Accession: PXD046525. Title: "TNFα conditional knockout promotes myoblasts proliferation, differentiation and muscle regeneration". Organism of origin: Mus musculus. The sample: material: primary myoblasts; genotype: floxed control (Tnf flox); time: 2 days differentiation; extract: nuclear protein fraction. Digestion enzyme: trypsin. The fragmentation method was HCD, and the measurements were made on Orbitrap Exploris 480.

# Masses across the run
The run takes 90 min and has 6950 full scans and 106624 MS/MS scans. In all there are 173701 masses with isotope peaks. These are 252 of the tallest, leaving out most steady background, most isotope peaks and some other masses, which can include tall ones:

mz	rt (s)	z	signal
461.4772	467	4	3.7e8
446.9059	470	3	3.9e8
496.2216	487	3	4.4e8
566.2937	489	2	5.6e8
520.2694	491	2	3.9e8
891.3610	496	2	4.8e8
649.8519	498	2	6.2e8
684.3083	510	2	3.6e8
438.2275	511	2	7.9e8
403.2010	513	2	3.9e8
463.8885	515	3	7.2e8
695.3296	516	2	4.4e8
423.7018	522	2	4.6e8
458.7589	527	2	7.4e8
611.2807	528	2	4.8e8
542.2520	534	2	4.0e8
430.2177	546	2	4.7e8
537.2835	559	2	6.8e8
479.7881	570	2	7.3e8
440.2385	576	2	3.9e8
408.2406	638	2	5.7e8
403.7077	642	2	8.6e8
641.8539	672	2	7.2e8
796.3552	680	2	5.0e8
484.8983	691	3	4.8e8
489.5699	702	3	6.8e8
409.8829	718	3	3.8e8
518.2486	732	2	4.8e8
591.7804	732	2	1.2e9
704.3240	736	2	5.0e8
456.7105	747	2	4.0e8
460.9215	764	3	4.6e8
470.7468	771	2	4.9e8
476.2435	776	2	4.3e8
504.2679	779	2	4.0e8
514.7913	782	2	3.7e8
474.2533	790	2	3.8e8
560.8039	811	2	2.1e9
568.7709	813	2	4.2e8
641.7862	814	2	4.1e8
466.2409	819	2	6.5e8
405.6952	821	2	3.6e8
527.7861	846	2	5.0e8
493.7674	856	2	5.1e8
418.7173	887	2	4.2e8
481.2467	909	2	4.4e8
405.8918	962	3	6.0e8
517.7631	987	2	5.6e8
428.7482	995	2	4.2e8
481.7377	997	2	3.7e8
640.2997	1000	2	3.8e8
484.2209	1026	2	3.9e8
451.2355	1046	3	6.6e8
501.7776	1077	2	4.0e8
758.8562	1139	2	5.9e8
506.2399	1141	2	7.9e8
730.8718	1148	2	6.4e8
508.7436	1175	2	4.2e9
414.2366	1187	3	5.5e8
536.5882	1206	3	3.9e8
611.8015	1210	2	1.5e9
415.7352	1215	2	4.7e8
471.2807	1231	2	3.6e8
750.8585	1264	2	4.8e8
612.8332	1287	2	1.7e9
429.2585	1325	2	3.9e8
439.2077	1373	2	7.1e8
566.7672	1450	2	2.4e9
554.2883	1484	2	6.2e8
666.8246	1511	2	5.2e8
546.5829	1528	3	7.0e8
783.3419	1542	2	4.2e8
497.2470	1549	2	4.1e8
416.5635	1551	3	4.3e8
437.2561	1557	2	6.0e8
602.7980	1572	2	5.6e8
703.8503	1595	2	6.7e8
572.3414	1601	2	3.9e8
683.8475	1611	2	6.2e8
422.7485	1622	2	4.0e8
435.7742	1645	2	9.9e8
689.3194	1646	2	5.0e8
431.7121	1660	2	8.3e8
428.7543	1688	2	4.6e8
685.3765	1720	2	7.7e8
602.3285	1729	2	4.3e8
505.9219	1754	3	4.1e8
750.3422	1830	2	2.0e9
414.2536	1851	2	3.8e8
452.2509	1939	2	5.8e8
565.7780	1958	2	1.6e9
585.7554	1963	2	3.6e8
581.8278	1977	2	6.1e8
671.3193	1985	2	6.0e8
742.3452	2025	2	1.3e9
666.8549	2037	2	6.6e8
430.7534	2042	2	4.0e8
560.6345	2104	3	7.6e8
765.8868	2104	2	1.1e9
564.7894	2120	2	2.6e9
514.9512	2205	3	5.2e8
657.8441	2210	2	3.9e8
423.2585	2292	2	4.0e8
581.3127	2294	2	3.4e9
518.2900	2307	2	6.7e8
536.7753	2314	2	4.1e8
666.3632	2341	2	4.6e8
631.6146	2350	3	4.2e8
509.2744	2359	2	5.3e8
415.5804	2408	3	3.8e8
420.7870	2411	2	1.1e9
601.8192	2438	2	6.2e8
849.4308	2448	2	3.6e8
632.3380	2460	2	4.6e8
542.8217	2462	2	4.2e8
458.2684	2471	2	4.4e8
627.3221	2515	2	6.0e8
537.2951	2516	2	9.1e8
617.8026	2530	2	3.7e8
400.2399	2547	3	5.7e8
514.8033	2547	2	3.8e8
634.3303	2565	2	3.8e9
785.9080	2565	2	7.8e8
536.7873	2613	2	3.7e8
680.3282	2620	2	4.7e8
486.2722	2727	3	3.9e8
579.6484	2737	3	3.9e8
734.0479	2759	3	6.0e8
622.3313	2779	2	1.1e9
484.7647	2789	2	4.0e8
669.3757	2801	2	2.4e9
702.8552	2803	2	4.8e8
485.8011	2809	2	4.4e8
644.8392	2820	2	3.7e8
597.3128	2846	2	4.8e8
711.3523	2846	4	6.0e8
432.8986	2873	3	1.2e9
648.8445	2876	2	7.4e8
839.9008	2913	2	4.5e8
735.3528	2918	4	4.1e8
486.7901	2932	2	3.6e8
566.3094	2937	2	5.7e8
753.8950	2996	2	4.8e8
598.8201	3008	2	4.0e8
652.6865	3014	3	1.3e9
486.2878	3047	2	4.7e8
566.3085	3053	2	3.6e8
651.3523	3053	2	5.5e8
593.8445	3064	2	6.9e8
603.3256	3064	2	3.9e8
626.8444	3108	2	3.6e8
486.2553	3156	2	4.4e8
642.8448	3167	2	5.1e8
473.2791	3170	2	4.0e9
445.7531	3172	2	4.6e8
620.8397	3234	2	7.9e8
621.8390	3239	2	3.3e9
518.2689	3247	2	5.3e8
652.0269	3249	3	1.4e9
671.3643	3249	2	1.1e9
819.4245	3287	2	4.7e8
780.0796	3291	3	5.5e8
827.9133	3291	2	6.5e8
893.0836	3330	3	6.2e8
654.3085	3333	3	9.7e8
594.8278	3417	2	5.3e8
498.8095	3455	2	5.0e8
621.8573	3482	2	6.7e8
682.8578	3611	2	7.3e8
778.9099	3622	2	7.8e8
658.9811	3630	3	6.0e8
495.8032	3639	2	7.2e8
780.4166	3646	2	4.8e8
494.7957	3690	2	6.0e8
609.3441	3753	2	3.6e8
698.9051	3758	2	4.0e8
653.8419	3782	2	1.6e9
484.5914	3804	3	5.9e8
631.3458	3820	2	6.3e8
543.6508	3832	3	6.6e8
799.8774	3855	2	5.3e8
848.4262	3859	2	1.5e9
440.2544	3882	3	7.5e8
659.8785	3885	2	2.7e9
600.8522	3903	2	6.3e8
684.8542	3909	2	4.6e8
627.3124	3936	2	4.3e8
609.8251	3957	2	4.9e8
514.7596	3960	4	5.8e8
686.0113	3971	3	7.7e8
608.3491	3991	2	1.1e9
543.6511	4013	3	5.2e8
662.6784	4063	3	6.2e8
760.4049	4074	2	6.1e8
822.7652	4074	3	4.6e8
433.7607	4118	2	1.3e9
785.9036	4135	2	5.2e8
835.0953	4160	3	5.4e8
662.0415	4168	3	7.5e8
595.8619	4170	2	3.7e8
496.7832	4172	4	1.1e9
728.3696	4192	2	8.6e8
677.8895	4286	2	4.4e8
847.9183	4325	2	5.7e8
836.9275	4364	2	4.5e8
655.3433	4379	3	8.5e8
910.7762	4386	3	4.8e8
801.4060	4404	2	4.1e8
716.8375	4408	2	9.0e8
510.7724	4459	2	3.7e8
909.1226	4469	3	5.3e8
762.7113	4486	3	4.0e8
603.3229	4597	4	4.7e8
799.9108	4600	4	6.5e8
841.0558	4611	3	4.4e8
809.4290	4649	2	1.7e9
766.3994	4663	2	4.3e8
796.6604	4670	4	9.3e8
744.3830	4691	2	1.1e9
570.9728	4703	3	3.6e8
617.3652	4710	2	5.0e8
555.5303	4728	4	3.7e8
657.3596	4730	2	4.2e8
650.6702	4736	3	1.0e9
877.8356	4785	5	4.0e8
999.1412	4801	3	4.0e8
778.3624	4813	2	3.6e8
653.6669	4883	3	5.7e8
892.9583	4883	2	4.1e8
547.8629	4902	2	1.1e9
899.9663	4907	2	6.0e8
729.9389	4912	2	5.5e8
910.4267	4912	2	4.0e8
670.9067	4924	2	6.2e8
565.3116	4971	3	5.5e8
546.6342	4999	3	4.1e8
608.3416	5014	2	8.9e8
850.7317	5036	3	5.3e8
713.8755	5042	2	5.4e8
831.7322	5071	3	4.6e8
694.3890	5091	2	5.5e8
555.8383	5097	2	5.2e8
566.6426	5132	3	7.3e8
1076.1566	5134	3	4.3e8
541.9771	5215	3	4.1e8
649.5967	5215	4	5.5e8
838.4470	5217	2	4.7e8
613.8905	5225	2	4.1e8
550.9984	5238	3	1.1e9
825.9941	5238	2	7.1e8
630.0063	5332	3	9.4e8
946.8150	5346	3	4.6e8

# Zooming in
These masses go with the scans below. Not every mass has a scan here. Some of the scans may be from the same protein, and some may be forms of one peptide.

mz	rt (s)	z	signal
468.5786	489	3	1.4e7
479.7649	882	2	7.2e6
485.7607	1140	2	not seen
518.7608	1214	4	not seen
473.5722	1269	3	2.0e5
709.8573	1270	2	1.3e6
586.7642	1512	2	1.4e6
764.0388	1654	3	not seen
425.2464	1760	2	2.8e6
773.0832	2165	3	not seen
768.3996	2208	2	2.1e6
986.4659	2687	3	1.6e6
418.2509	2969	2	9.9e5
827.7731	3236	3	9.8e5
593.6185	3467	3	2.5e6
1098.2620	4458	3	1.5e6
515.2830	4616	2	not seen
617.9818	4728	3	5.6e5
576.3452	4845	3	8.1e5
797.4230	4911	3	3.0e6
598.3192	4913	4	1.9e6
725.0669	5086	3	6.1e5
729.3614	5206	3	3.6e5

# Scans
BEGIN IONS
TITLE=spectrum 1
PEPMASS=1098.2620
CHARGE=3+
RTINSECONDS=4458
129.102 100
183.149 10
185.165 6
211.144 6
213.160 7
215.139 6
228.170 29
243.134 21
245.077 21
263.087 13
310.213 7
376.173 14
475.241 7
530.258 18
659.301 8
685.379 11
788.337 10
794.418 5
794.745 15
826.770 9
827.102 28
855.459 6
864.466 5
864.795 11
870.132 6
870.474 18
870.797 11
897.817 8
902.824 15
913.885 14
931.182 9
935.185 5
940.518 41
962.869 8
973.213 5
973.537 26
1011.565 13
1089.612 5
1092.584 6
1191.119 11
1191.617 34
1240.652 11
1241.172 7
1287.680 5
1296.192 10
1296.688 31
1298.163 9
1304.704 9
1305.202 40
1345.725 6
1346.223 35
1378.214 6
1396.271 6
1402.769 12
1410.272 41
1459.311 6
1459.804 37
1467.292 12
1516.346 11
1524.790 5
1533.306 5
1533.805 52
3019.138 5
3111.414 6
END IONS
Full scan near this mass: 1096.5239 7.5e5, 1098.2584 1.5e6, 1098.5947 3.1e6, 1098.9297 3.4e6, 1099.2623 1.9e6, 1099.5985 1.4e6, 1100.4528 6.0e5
Leading candidate: VKPTLMTVRPPVPLPASSHPASTNEPIVLED, probability 0.60 / none of these, probability 0.40
Protein: Metastasis-associated protein MTA2 (Mta2, Q9R190), if the peptide is right
Peak assignments: 263.087 y2 | 376.173 y3 | 475.241 y4 | 685.379 y6 | 1533.306 y29++ | 228.170 b2 | 1304.704 b25++ | 1459.311 b28++ | 245.077 y2-H2O | 1524.790 y29-NH3++ | 211.144 b2-NH3 | 1296.192 b25-NH3++ | 1092.584 precursor-NH3+++

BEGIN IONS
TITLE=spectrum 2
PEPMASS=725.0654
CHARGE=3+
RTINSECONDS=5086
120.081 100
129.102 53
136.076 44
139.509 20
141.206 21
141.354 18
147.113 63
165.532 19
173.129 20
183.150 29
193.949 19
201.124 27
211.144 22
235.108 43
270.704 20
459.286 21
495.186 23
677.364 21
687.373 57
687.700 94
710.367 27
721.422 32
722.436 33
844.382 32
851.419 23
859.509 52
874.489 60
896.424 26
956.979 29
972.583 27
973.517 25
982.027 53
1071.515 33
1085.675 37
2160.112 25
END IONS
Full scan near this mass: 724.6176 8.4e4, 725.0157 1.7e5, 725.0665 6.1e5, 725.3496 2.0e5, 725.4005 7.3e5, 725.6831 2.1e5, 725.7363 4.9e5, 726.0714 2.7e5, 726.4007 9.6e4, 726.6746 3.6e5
Leading candidate: IPSEMATNLMILHSYILVK, probability 0.90
Protein: WD repeat-containing protein 19 (Wdr19, Q3UGF1)
Peak assignments: 147.113 y1 | 722.436 y6 | 859.509 y7 | 972.583 y8 | 1085.675 y9 | 982.027 y17++ | 687.373 y18+++ | 211.144 b2 | 844.382 b8 | 851.419 b15++ | 129.102 y1-H2O | 973.517 y17-NH3++ | 183.150 a2 | 136.076 Y immonium

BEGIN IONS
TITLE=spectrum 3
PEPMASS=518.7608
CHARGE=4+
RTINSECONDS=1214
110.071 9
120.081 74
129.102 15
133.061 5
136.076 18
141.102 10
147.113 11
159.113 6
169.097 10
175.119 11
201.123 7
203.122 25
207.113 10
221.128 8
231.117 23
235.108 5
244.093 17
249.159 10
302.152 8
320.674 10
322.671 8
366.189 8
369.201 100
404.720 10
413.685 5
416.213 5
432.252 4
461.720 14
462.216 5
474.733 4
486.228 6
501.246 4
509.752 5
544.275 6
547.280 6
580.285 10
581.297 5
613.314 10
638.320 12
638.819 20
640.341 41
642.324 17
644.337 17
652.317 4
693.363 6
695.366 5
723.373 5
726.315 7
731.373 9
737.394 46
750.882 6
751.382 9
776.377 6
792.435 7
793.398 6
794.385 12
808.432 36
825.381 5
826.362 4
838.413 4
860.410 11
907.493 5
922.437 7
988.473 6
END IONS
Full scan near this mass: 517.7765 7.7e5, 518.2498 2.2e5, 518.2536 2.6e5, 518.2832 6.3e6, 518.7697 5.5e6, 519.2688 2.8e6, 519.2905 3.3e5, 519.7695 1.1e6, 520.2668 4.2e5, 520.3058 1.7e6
Leading candidate: FSVTHHYLVQESPDKER, probability 0.99
Protein: Rab3 GTPase-activating protein catalytic subunit (Rab3gap1, Q80UJ7)
Peak assignments: 175.119 y1 | 432.252 y3 | 547.280 y4 | 644.337 y5 | 322.671 y5++ | 731.373 y6 | 366.189 y6++ | 860.410 y7 | 988.473 y8 | 544.275 y9++ | 750.882 y12++ | 580.285 y14+++ | 613.314 y15+++ | 642.324 y16+++ | 235.108 b2 | 486.228 y8-NH3++ | 207.113 a2 | 110.071 H immonium | 120.081 F immonium | 136.076 Y immonium | 751.382 y12++ iso1

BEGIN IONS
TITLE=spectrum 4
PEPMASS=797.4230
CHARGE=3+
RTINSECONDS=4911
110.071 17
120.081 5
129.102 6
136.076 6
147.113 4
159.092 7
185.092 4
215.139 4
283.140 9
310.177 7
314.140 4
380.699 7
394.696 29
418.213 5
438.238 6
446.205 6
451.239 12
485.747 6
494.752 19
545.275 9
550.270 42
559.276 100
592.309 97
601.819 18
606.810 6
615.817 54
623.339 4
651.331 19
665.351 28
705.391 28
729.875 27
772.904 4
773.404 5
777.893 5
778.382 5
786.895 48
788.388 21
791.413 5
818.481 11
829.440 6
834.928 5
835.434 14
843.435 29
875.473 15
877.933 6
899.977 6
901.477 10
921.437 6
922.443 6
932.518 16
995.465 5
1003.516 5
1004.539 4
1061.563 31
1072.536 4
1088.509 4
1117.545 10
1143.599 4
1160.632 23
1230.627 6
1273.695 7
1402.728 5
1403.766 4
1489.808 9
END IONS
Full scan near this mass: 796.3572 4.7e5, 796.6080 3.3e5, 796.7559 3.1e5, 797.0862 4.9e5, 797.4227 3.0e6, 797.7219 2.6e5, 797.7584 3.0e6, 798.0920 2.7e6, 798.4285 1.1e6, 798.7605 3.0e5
Leading candidate: RPSFYHLSEIVENLLPGQYK, probability 0.99
Protein: Platelet-derived growth factor receptor alpha (Pdgfra, P26618)
Peak assignments: 147.113 y1 | 310.177 y2 | 438.238 y3 | 592.309 y5 | 705.391 y6 | 818.481 y7 | 932.518 y8 | 1061.563 y9 | 1160.632 y10 | 1489.808 y13 | 651.331 b5 | 788.388 b6 | 394.696 b6++ | 901.477 b7 | 451.239 b7++ | 494.752 b8++ | 1117.545 b9 | 559.276 b9++ | 1230.627 b10 | 615.817 b10++ | 665.351 b11++ | 729.875 b12++ | 786.895 b13++ | 843.435 b14++ | 899.977 b15++ | 129.102 y1-H2O | 1143.599 y10-NH3 | 485.747 b8-H2O++ | 550.270 b9-H2O++ | 606.810 b10-H2O++ | 777.893 b13-H2O++ | 778.382 b13-NH3++ | 834.928 b14-NH3++ | 791.413 precursor-H2O+++ | 185.092 PS internal | 283.140 PGQ internal | 446.205 PGQY internal | 110.071 H immonium | 120.081 F immonium | 136.076 Y immonium

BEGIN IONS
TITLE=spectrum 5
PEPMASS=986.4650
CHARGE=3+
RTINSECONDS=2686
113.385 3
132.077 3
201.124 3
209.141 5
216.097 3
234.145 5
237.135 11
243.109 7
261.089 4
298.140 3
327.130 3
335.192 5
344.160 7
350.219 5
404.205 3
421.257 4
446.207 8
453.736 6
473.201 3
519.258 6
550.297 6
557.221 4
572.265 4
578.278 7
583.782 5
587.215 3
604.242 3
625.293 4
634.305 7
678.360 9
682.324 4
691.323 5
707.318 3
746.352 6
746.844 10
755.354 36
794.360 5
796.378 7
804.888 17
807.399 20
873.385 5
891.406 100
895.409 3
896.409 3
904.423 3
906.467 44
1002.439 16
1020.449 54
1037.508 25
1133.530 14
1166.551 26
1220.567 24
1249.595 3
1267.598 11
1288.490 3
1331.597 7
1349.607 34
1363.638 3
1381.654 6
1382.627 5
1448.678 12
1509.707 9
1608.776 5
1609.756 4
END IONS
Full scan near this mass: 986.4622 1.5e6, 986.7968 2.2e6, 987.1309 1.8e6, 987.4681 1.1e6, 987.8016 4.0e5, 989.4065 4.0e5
Leading candidate: HVIAEQEVMETNQVESIEPSENETSK, probability 0.99
Protein: Pinin (Pnn, O35691)
Peak assignments: 234.145 y2 | 335.192 y3 | 578.278 y5 | 707.318 y6 | 794.360 y7 | 891.406 y8 | 446.207 y8++ | 1020.449 y9 | 1133.530 y10 | 1220.567 y11 | 1349.607 y12 | 1448.678 y13 | 896.409 y16++ | 237.135 b2 | 350.219 b3 | 421.257 b4 | 550.297 b5 | 678.360 b6 | 807.399 b7 | 404.205 b7++ | 906.467 b8 | 453.736 b8++ | 1037.508 b9 | 519.258 b9++ | 1166.551 b10 | 583.782 b10++ | 1267.598 b11 | 634.305 b11++ | 1381.654 b12 | 691.323 b12++ | 1509.707 b13 | 755.354 b13++ | 1608.776 b14 | 804.888 b14++ | 873.385 y8-H2O | 1002.439 y9-H2O | 1331.597 y12-H2O | 1249.595 b11-H2O | 625.293 b11-H2O++ | 1363.638 b12-H2O | 682.324 b12-H2O++ | 746.352 b13-H2O++ | 746.844 b13-NH3++ | 796.378 b14-NH3++ | 904.423 b16-NH3++ | 209.141 a2 | 201.124 SI internal | 216.097 TN internal | 243.109 NQ internal | 261.089 ME internal | 473.201 ETNQ internal | 557.221 PSENE internal

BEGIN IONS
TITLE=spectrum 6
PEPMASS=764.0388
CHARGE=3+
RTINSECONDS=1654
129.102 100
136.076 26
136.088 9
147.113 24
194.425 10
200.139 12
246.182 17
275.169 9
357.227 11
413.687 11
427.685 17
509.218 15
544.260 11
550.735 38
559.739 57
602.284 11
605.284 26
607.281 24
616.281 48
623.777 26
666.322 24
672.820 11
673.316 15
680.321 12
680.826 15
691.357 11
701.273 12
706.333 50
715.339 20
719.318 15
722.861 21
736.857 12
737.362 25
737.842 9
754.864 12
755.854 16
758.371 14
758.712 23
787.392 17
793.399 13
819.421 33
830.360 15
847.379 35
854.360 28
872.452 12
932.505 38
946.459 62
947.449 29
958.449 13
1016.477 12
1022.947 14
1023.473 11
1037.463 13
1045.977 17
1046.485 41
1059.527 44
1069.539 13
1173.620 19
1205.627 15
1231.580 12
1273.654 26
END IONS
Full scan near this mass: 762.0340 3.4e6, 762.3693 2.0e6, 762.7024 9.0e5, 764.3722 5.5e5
Leading candidate: AKEEDSGHYTIIVQNEDDVK, probability 0.90
Protein: Platelet-derived growth factor receptor alpha (Pdgfra, P26618)
Peak assignments: 147.113 y1 | 246.182 y2 | 605.284 y5 | 719.318 y6 | 847.379 y7 | 946.459 y8 | 1059.527 y9 | 1273.654 y11 | 787.392 y13++ | 1045.977 y18++ | 200.139 b2 | 854.360 b8 | 427.685 b8++ | 509.218 b9++ | 559.739 b10++ | 616.281 b11++ | 672.820 b12++ | 1022.947 b18++ | 129.102 y1-H2O | 830.360 y7-NH3 | 1037.463 y18-NH3++ | 550.735 b10-H2O++ | 607.281 b11-H2O++ | 136.076 Y immonium | 673.316 b12++ iso1 | 1046.485 y18++ iso1

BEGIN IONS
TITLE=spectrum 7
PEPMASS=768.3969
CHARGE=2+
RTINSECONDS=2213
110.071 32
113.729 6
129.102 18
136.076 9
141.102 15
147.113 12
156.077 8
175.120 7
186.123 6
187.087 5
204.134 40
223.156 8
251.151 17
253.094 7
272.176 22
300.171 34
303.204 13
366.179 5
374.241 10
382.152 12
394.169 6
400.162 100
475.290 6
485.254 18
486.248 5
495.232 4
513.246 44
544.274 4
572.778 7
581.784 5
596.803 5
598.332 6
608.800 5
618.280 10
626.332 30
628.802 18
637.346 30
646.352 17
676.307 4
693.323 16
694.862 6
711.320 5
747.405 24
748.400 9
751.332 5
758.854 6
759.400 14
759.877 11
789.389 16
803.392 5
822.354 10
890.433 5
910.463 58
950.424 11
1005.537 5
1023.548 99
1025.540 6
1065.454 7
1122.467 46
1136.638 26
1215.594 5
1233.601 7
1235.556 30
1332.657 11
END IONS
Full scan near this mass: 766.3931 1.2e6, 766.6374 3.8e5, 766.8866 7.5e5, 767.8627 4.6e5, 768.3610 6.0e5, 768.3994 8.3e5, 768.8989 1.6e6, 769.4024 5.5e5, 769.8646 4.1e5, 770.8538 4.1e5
Leading candidate: FDHILYTGNTAVGK, probability 0.99
Protein: Aldehyde dehydrogenase family 3 member A2 (Aldh3a2, P47740)
Peak assignments: 147.113 y1 | 204.134 y2 | 303.204 y3 | 374.241 y4 | 475.290 y5 | 646.352 y7 | 747.405 y8 | 910.463 y9 | 1023.548 y10 | 1136.638 y11 | 637.346 y12++ | 694.862 y13++ | 400.162 b3 | 513.246 b4 | 626.332 b5 | 789.389 b6 | 890.433 b7 | 581.784 b10++ | 1233.601 b11 | 1332.657 b12 | 129.102 y1-H2O | 186.123 y2-H2O | 1005.537 y10-H2O | 382.152 b3-H2O | 495.232 b4-H2O | 572.778 b10-H2O++ | 1215.594 b11-H2O | 485.254 a4 | 598.332 a5 | 759.400 precursor-H2O++ | 759.877 precursor-NH3++ | 223.156 HI-CO internal | 251.151 HI internal | 253.094 DH internal | 366.179 DHI internal | 110.071 H immonium | 136.076 Y immonium

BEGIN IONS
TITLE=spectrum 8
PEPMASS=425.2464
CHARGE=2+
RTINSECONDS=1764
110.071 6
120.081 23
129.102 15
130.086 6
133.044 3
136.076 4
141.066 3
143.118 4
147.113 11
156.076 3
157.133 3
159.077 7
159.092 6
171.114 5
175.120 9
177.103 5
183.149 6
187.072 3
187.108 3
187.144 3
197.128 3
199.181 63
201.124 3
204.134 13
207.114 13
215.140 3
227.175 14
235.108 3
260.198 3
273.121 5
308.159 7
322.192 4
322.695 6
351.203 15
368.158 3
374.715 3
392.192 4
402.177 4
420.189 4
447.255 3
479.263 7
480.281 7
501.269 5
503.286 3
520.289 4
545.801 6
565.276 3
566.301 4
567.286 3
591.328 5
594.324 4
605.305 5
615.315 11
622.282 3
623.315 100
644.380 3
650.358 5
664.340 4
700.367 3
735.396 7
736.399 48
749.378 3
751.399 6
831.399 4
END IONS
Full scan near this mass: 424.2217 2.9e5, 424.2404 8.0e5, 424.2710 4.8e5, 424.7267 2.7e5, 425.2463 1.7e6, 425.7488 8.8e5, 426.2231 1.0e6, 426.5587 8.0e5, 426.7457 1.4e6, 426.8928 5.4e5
Leading candidate: ILGSGAFGK, probability 0.99
Protein: Platelet-derived growth factor receptor alpha (Pdgfra, P26618)
Peak assignments: 147.113 y1 | 204.134 y2 | 351.203 y3 | 479.263 y5 | 623.315 y7 | 736.399 y8 | 227.175 b2 | 129.102 y1-H2O | 130.086 y1-NH3 | 187.108 y2-NH3 | 605.305 y7-H2O | 199.181 a2 | 143.118 LG-CO internal | 171.114 LG internal | 273.121 GSGA internal | 120.081 F immonium

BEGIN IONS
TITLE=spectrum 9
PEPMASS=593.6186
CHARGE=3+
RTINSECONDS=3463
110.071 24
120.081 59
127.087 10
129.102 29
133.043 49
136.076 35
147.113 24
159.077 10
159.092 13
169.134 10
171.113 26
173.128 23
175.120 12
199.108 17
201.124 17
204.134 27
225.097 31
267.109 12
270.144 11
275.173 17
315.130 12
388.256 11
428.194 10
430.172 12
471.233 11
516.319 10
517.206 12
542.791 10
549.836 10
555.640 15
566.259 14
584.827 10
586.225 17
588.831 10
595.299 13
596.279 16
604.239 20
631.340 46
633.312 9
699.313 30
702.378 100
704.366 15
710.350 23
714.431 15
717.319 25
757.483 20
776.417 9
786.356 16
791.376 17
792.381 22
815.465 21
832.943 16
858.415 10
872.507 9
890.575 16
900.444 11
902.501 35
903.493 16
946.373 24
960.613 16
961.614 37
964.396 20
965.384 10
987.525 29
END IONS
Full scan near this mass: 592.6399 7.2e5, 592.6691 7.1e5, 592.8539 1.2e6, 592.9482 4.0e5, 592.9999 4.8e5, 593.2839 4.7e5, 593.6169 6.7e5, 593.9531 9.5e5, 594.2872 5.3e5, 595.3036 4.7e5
Leading candidate: EHYSSLC[+57.0215]SLADQLAGK, probability 0.99
Protein: Metalloreductase STEAP3 (Steap3, Q8CI59)
Peak assignments: 147.113 y1 | 204.134 y2 | 275.173 y3 | 388.256 y4 | 516.319 y5 | 631.340 y6 | 702.378 y7 | 815.465 y8 | 902.501 y9 | 267.109 b2 | 430.172 b3 | 517.206 b4 | 604.239 b5 | 717.319 b6 | 964.396 b8 | 129.102 y1-H2O | 586.225 b5-H2O | 699.313 b6-H2O | 946.373 b8-H2O | 173.128 SL-CO internal | 201.124 SL internal | 315.130 ADQ internal | 110.071 H immonium | 133.043 C(cam) immonium | 136.076 Y immonium

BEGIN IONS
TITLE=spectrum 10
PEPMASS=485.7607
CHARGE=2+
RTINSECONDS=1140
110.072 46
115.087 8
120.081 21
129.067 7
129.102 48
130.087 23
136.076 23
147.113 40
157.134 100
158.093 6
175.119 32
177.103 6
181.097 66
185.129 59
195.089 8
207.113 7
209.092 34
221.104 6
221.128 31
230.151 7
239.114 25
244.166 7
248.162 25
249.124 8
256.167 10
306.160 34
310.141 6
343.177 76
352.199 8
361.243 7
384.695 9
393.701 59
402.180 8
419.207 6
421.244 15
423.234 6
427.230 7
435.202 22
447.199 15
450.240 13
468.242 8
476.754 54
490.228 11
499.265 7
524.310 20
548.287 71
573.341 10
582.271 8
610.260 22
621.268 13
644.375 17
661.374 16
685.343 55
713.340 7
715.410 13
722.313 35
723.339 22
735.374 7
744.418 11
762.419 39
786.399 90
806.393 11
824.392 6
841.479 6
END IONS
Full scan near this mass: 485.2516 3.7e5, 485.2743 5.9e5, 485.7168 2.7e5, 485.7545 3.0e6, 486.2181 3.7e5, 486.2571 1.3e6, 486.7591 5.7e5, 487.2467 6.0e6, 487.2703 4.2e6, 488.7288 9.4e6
Leading candidate: ALTHLEMR, probability 0.99
Protein: Metastasis-associated protein MTA2 (Mta2, Q9R190)
Peak assignments: 175.119 y1 | 306.160 y2 | 435.202 y3 | 548.287 y4 | 685.343 y5 | 343.177 y5++ | 786.399 y6 | 393.701 y6++ | 450.240 y7++ | 185.129 b2 | 423.234 b4 | 158.093 y1-NH3 | 384.695 y6-H2O++ | 157.134 a2 | 476.754 precursor-H2O++ | 221.104 TH-H2O internal | 239.114 TH internal | 352.199 LTH internal | 110.072 H immonium

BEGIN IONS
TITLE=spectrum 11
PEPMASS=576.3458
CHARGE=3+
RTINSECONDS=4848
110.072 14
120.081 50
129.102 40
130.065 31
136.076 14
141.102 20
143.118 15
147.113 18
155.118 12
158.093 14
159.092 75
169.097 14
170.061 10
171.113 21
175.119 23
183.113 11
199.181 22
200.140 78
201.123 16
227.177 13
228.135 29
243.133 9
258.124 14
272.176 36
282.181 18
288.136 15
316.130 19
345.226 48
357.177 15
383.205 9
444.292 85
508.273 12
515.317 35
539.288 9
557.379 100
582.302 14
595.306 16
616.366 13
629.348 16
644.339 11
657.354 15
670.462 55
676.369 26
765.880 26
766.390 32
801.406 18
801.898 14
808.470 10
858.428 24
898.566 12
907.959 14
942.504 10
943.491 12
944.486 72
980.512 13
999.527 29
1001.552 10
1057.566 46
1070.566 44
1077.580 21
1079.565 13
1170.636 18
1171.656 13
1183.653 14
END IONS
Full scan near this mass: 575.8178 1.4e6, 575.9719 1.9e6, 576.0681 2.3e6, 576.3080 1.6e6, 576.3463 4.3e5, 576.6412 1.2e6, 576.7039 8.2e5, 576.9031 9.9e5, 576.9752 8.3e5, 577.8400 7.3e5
Leading candidate: KVWINTSDIILVGLR, probability 0.99
Protein: Eukaryotic translation initiation factor 1A, X-chromosomal (Eif1ax, Q8BMJ3)
Peak assignments: 175.119 y1 | 345.226 y3 | 444.292 y4 | 557.379 y5 | 670.462 y6 | 898.566 y8 | 944.486 b8 | 1057.566 b9 | 1170.636 b10 | 158.093 y1-NH3 | 1183.653 y11-NH3 | 159.092 W immonium

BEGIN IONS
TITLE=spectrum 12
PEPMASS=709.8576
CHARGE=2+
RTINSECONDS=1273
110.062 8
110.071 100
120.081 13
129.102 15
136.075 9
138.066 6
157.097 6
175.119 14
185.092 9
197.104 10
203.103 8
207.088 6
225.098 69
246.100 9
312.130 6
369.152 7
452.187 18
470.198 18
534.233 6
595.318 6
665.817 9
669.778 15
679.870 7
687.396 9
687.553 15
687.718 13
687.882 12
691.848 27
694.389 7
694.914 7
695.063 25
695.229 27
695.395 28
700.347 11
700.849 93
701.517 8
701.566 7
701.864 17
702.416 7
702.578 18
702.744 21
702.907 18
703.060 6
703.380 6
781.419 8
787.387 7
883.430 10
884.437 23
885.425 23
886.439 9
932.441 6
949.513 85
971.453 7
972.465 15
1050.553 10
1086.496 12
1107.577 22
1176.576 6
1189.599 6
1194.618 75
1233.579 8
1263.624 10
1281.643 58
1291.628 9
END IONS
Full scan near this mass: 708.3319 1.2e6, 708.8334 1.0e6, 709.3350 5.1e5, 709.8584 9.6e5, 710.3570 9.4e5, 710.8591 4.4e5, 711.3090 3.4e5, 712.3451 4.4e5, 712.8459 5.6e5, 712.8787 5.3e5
Leading candidate: HSSGTPASVGSLYR, probability 0.99
Protein: Chromobox protein homolog 8 (Cbx8, Q9QXV1)
Peak assignments: 175.119 y1 | 595.318 y5 | 694.389 y6 | 781.419 y7 | 949.513 y9 | 1050.553 y10 | 1107.577 y11 | 1194.618 y12 | 1281.643 y13 | 225.098 b2 | 312.130 b3 | 369.152 b4 | 470.198 b5 | 1263.624 y13-H2O | 207.088 b2-H2O | 452.187 b5-H2O | 197.104 a2 | 700.849 precursor-H2O++ | 129.102 VG-CO internal | 157.097 VG internal | 110.071 H immonium | 136.075 Y immonium

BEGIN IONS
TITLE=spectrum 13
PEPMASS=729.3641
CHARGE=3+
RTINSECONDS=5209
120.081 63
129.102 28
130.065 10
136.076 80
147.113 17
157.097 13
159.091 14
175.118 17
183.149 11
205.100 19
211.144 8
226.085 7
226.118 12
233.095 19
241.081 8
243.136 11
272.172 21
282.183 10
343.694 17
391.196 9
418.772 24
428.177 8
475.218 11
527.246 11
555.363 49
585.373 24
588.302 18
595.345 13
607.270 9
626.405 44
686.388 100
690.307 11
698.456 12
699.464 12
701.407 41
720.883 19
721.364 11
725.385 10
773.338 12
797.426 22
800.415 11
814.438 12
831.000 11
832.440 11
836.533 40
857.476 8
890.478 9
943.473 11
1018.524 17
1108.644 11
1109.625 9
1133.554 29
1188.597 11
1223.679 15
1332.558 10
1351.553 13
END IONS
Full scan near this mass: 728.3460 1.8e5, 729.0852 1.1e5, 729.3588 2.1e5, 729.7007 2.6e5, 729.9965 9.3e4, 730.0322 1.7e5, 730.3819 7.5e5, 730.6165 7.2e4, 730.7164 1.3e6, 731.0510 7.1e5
Leading candidate: SPNEVYTWEEDPLAGIIPR, probability 0.90
Protein: Kinesin-like protein KIF11 (Kif11, Q6P9P6)
Peak assignments: 175.118 y1 | 272.172 y2 | 555.363 y5 | 626.405 y6 | 836.533 y8 | 418.772 y8++ | 428.177 b4 | 527.246 b5 | 690.307 b6 | 773.338 b7-H2O | 1332.558 b11-H2O | 157.097 a2 | 282.183 PLA internal | 136.076 Y immonium | 159.091 W immonium

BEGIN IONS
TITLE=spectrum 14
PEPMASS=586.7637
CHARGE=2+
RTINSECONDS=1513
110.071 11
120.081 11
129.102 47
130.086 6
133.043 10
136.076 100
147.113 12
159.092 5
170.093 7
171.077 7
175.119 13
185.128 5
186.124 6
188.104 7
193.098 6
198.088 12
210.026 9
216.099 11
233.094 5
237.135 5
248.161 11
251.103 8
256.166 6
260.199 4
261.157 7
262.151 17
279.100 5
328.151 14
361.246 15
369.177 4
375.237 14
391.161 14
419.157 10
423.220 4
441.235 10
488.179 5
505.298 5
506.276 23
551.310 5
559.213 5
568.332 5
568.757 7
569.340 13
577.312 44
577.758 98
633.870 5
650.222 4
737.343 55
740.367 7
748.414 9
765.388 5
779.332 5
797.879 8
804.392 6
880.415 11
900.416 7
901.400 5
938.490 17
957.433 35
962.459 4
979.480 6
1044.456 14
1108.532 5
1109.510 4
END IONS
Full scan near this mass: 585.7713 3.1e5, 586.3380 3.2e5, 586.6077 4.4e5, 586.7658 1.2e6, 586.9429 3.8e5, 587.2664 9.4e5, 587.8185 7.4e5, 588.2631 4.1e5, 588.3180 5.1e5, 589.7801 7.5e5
Leading candidate: QSGYC[+57.0215]AMISR, probability 0.99
Protein: Complex I intermediate-associated protein 30, mitochondrial (Ndufaf1, Q9CWX2)
Peak assignments: 175.119 y1 | 262.151 y2 | 375.237 y3 | 506.276 y4 | 577.312 y5 | 737.343 y6 | 369.177 y6++ | 900.416 y7 | 957.433 y8 | 1044.456 y9 | 216.099 b2 | 198.088 b2-H2O | 419.157 b4-NH3 | 650.222 b6-NH3 | 188.104 a2 | 577.758 precursor-H2O++ | 133.043 C(cam) immonium | 136.076 Y immonium

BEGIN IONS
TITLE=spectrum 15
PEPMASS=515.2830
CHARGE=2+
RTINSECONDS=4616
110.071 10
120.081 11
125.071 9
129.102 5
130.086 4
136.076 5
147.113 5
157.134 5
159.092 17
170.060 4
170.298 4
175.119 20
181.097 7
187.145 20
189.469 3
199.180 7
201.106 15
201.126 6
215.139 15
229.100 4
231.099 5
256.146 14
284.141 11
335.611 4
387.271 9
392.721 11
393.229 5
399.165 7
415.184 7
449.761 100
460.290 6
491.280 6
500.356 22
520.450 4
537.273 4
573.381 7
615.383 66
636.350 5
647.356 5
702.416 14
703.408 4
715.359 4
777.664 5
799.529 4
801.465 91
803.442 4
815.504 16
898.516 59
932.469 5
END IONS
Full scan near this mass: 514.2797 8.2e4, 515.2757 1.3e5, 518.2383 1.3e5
Leading candidate: MPWDIVIR, probability 0.99
Protein: Nonsense-mediated mRNA decay factor SMG8 (Smg8, Q8VE18)
Peak assignments: 175.119 y1 | 387.271 y3 | 500.356 y4 | 615.383 y5 | 801.465 y6 | 898.516 y7 | 449.761 y7++ | 229.100 b2 | 415.184 b3 | 392.721 y6-NH3++ | 201.106 a2 | 256.146 PW-CO internal | 284.141 PW internal | 399.165 PWD internal | 159.092 W immonium

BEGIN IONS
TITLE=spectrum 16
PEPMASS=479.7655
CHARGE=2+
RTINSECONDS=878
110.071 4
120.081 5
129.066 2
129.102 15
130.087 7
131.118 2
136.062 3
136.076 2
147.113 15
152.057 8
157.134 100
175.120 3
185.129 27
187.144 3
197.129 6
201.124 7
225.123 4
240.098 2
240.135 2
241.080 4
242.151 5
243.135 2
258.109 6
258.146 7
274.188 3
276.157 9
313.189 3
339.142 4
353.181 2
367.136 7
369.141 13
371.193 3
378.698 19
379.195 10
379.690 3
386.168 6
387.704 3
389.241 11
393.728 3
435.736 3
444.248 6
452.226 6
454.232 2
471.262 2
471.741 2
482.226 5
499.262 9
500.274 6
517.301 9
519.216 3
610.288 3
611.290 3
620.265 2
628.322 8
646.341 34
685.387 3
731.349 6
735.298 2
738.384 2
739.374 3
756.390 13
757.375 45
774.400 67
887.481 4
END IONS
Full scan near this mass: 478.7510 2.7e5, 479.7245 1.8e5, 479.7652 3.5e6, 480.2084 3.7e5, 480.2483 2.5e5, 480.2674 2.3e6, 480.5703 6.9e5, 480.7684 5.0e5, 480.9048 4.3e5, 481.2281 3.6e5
Leading candidate: ALQEQLEK, probability 0.99
Protein: Pinin (Pnn, O35691)
Peak assignments: 147.113 y1 | 276.157 y2 | 389.241 y3 | 517.301 y4 | 646.341 y5 | 774.400 y6 | 387.704 y6++ | 887.481 y7 | 444.248 y7++ | 185.129 b2 | 313.189 b3 | 129.102 y1-H2O | 130.087 y1-NH3 | 258.146 y2-H2O | 500.274 y4-NH3 | 756.390 y6-H2O | 757.375 y6-NH3 | 378.698 y6-H2O++ | 379.195 y6-NH3++ | 435.736 y7-NH3++ | 157.134 a2 | 225.123 LE-H2O internal | 240.098 QE-H2O internal | 242.151 LQ internal | 243.135 LE internal | 258.109 QE internal | 353.181 LQE-H2O internal | 371.193 LQE internal | 386.168 QEQ internal

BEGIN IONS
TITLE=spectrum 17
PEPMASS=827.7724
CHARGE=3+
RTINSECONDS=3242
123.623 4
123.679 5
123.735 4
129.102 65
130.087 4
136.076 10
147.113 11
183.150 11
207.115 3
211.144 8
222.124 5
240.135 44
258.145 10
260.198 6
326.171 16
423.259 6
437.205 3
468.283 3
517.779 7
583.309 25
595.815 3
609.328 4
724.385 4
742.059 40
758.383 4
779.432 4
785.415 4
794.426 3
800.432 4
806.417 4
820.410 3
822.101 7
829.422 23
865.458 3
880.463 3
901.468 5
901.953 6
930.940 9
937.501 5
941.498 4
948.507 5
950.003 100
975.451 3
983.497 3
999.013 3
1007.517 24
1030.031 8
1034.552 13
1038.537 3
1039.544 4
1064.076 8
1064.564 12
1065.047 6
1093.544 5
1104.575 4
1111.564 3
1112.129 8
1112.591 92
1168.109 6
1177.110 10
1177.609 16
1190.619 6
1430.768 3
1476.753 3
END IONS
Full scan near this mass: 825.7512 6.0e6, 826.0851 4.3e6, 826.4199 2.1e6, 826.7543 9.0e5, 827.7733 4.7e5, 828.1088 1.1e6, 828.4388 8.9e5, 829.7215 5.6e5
Leading candidate: KEPLDPSQRPLGEPSAGLGEYLK, probability 0.99
Protein: Chromobox protein homolog 8 (Cbx8, Q9QXV1)
Peak assignments: 147.113 y1 | 260.198 y2 | 423.259 y3 | 609.328 y5 | 779.432 y7 | 937.501 y9 | 1034.552 y10 | 517.779 y10++ | 1430.768 y14 | 901.468 y17++ | 950.003 y18++ | 1007.517 y19++ | 1064.076 y20++ | 1112.591 y21++ | 742.059 y21+++ | 1177.110 y22++ | 258.145 b2 | 468.283 b4 | 583.309 b5 | 724.385 b13++ | 880.463 b17++ | 1030.031 b20++ | 1111.564 b21++ | 1168.109 b22++ | 129.102 y1-H2O | 130.087 y1-NH3 | 785.415 y15-NH3++ | 941.498 y18-NH3++ | 999.013 y19-NH3++ | 240.135 b2-H2O | 822.101 precursor-NH3+++ | 183.150 PL-CO internal | 211.144 PL internal | 326.171 PLD internal | 136.076 Y immonium | 1177.609 y22++ iso1

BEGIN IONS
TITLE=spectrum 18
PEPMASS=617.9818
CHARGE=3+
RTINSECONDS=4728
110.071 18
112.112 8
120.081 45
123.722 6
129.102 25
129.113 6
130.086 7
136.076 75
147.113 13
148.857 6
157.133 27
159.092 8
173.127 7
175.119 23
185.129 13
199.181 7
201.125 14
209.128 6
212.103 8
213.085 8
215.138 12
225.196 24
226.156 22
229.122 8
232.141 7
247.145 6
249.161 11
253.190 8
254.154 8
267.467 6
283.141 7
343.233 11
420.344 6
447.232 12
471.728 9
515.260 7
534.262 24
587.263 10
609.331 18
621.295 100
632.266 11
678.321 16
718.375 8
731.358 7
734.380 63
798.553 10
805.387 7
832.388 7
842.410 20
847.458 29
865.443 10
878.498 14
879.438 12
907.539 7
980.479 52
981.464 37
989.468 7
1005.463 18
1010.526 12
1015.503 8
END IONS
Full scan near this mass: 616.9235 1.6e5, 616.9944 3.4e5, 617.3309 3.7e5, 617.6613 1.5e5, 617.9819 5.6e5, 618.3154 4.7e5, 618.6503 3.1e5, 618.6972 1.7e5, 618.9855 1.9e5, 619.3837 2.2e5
Leading candidate: ALNSDMPLYILSSSQGR, probability 0.99
Protein: Nonsense-mediated mRNA decay factor SMG8 (Smg8, Q8VE18)
Peak assignments: 175.119 y1 | 232.141 y2 | 447.232 y4 | 534.262 y5 | 621.295 y6 | 734.380 y7 | 847.458 y8 | 1010.526 y9 | 185.129 b2 | 632.266 b6 | 842.410 b8 | 1005.463 b9 | 157.133 a2 | 173.127 LS-CO internal | 201.125 LS internal | 129.113 R immonium | 136.076 Y immonium

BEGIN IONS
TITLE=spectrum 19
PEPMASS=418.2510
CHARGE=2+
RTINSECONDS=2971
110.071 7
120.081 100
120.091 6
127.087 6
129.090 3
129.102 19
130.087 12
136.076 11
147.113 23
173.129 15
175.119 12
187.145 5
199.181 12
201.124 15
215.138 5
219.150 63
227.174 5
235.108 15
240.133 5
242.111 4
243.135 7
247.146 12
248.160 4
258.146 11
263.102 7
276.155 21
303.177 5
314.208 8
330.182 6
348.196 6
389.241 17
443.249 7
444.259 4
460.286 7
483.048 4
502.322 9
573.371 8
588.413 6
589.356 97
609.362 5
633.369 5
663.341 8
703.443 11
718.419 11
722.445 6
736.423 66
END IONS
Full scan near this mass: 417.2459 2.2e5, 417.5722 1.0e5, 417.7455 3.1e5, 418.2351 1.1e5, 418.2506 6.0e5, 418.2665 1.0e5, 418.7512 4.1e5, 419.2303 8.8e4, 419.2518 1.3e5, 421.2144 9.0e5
Leading candidate: VFSLLEK, probability 0.99
Protein: WD repeat-containing protein 19 (Wdr19, Q3UGF1)
Peak assignments: 147.113 y1 | 276.155 y2 | 389.241 y3 | 502.322 y4 | 589.356 y5 | 736.423 y6 | 247.146 b2 | 129.102 y1-H2O | 130.087 y1-NH3 | 258.146 y2-H2O | 718.419 y6-H2O | 219.150 a2 | 173.129 SL-CO internal | 199.181 LL-CO internal | 201.124 SL internal | 215.138 LE-CO internal | 227.174 LL internal | 235.108 FS internal | 243.135 LE internal | 314.208 SLL internal | 443.249 SLLE internal | 120.081 F immonium

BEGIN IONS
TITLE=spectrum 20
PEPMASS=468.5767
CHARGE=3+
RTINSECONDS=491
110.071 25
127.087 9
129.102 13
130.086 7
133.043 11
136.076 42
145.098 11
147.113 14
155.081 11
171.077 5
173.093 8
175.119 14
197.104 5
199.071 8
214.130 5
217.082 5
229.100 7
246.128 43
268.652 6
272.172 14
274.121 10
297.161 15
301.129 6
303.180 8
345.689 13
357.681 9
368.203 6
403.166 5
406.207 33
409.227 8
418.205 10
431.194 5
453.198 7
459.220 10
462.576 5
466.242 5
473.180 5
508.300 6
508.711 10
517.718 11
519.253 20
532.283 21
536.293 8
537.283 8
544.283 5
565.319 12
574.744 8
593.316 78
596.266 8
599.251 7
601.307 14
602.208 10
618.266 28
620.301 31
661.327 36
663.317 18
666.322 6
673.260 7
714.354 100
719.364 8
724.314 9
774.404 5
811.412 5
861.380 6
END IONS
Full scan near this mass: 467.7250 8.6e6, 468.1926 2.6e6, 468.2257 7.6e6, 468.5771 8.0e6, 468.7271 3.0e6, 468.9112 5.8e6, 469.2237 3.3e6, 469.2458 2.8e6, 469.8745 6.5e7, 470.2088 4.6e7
Leading candidate: VKAC[+57.0215]SPAPHPSPR, probability 0.35 / none of these, probability 0.65
Protein: Peroxisome proliferator-activated receptor gamma coactivator 1-beta (Ppargc1b, B2RWT8), if the peptide is right
Peak assignments: 175.119 y1 | 272.172 y2 | 593.316 y5 | 297.161 y5++ | 345.689 y6++ | 714.354 b7 | 357.681 b7++ | 811.412 b8 | 406.207 b8++ | 462.576 precursor-H2O+++ | 110.071 H immonium | 133.043 C(cam) immonium

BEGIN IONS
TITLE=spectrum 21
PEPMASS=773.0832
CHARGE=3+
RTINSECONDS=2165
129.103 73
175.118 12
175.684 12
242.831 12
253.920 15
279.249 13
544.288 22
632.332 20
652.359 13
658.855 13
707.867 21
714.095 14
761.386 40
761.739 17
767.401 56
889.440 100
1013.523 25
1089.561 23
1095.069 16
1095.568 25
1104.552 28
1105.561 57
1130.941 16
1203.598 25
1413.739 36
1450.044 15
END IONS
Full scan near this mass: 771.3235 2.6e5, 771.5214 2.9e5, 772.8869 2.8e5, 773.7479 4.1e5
Leading candidate: KYENIQKPLNSIQENTELR, probability 0.90
Protein: Kinesin-like protein KIF11 (Kif11, Q6P9P6)
Peak assignments: 175.118 y1 | 632.332 y5 | 761.386 y6 | 889.440 y7 | 1089.561 y9 | 1203.598 y10 | 658.855 y11++ | 1413.739 y12 | 1013.523 y17++ | 1095.069 y18++ | 767.401 precursor-NH3+++ | 1095.568 y18++ iso1

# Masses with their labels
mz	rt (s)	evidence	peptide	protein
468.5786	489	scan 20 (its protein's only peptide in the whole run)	VKAC[+57.0215]SPAPHPSPR (only a guess)	Ppargc1b, if the peptide is right (rests on one peptide)
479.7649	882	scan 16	ALQEQLEK	Pnn
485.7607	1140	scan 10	ALTHLEMR	Mta2
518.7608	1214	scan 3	FSVTHHYLVQESPDKER	Rab3gap1
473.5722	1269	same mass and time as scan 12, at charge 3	HSSGTPASVGSLYR	Cbx8
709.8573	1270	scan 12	HSSGTPASVGSLYR	Cbx8
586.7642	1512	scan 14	QSGYC[+57.0215]AMISR	Ndufaf1
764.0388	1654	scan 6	AKEEDSGHYTIIVQNEDDVK	Pdgfra
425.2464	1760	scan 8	ILGSGAFGK	Pdgfra
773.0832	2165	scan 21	KYENIQKPLNSIQENTELR	Kif11
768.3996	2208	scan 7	FDHILYTGNTAVGK	Aldh3a2
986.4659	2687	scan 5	HVIAEQEVMETNQVESIEPSENETSK	Pnn
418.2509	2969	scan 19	VFSLLEK	Wdr19
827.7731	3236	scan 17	KEPLDPSQRPLGEPSAGLGEYLK	Cbx8
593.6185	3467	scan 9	EHYSSLC[+57.0215]SLADQLAGK	Steap3
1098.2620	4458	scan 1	VKPTLMTVRPPVPLPASSHPASTNEPIVLED (uncertain)	Mta2, if the peptide is right
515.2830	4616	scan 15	MPWDIVIR	Smg8
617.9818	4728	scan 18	ALNSDMPLYILSSSQGR	Smg8
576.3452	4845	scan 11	KVWINTSDIILVGLR	Eif1ax
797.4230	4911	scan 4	RPSFYHLSEIVENLLPGQYK	Pdgfra
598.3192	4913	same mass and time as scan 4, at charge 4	RPSFYHLSEIVENLLPGQYK	Pdgfra
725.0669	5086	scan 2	IPSEMATNLMILHSYILVK	Wdr19
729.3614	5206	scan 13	SPNEVYTWEEDPLAGIIPR	Kif11

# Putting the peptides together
- Scans 2 and 19: 2 peptides of WD repeat-containing protein 19 (Wdr19, Q3UGF1). These scans cover residues 4-10 and 1143-1161 of its 1341 residues.
- Scans 4, 6 and 8: 3 peptides of Platelet-derived growth factor receptor alpha (Pdgfra, P26618). These scans cover residues 384-403, 598-606 and 940-959 of its 1089 residues.
- Scans 5 and 16: 2 peptides of Pinin (Pnn, O35691). These scans cover residues 7-14 and 397-422 of its 725 residues.
- Scans 12 and 17: 2 peptides of Chromobox protein homolog 8 (Cbx8, Q9QXV1). These scans cover residues 178-200 and 282-295 of its 362 residues.
- Scans 13 and 21: 2 peptides of Kinesin-like protein KIF11 (Kif11, Q6P9P6). These scans cover residues 119-137 and 738-756 of its 1052 residues.
- Scans 15 and 18: 2 peptides of Nonsense-mediated mRNA decay factor SMG8 (Smg8, Q8VE18). These scans cover residues 796-803 and 882-898 of its 991 residues.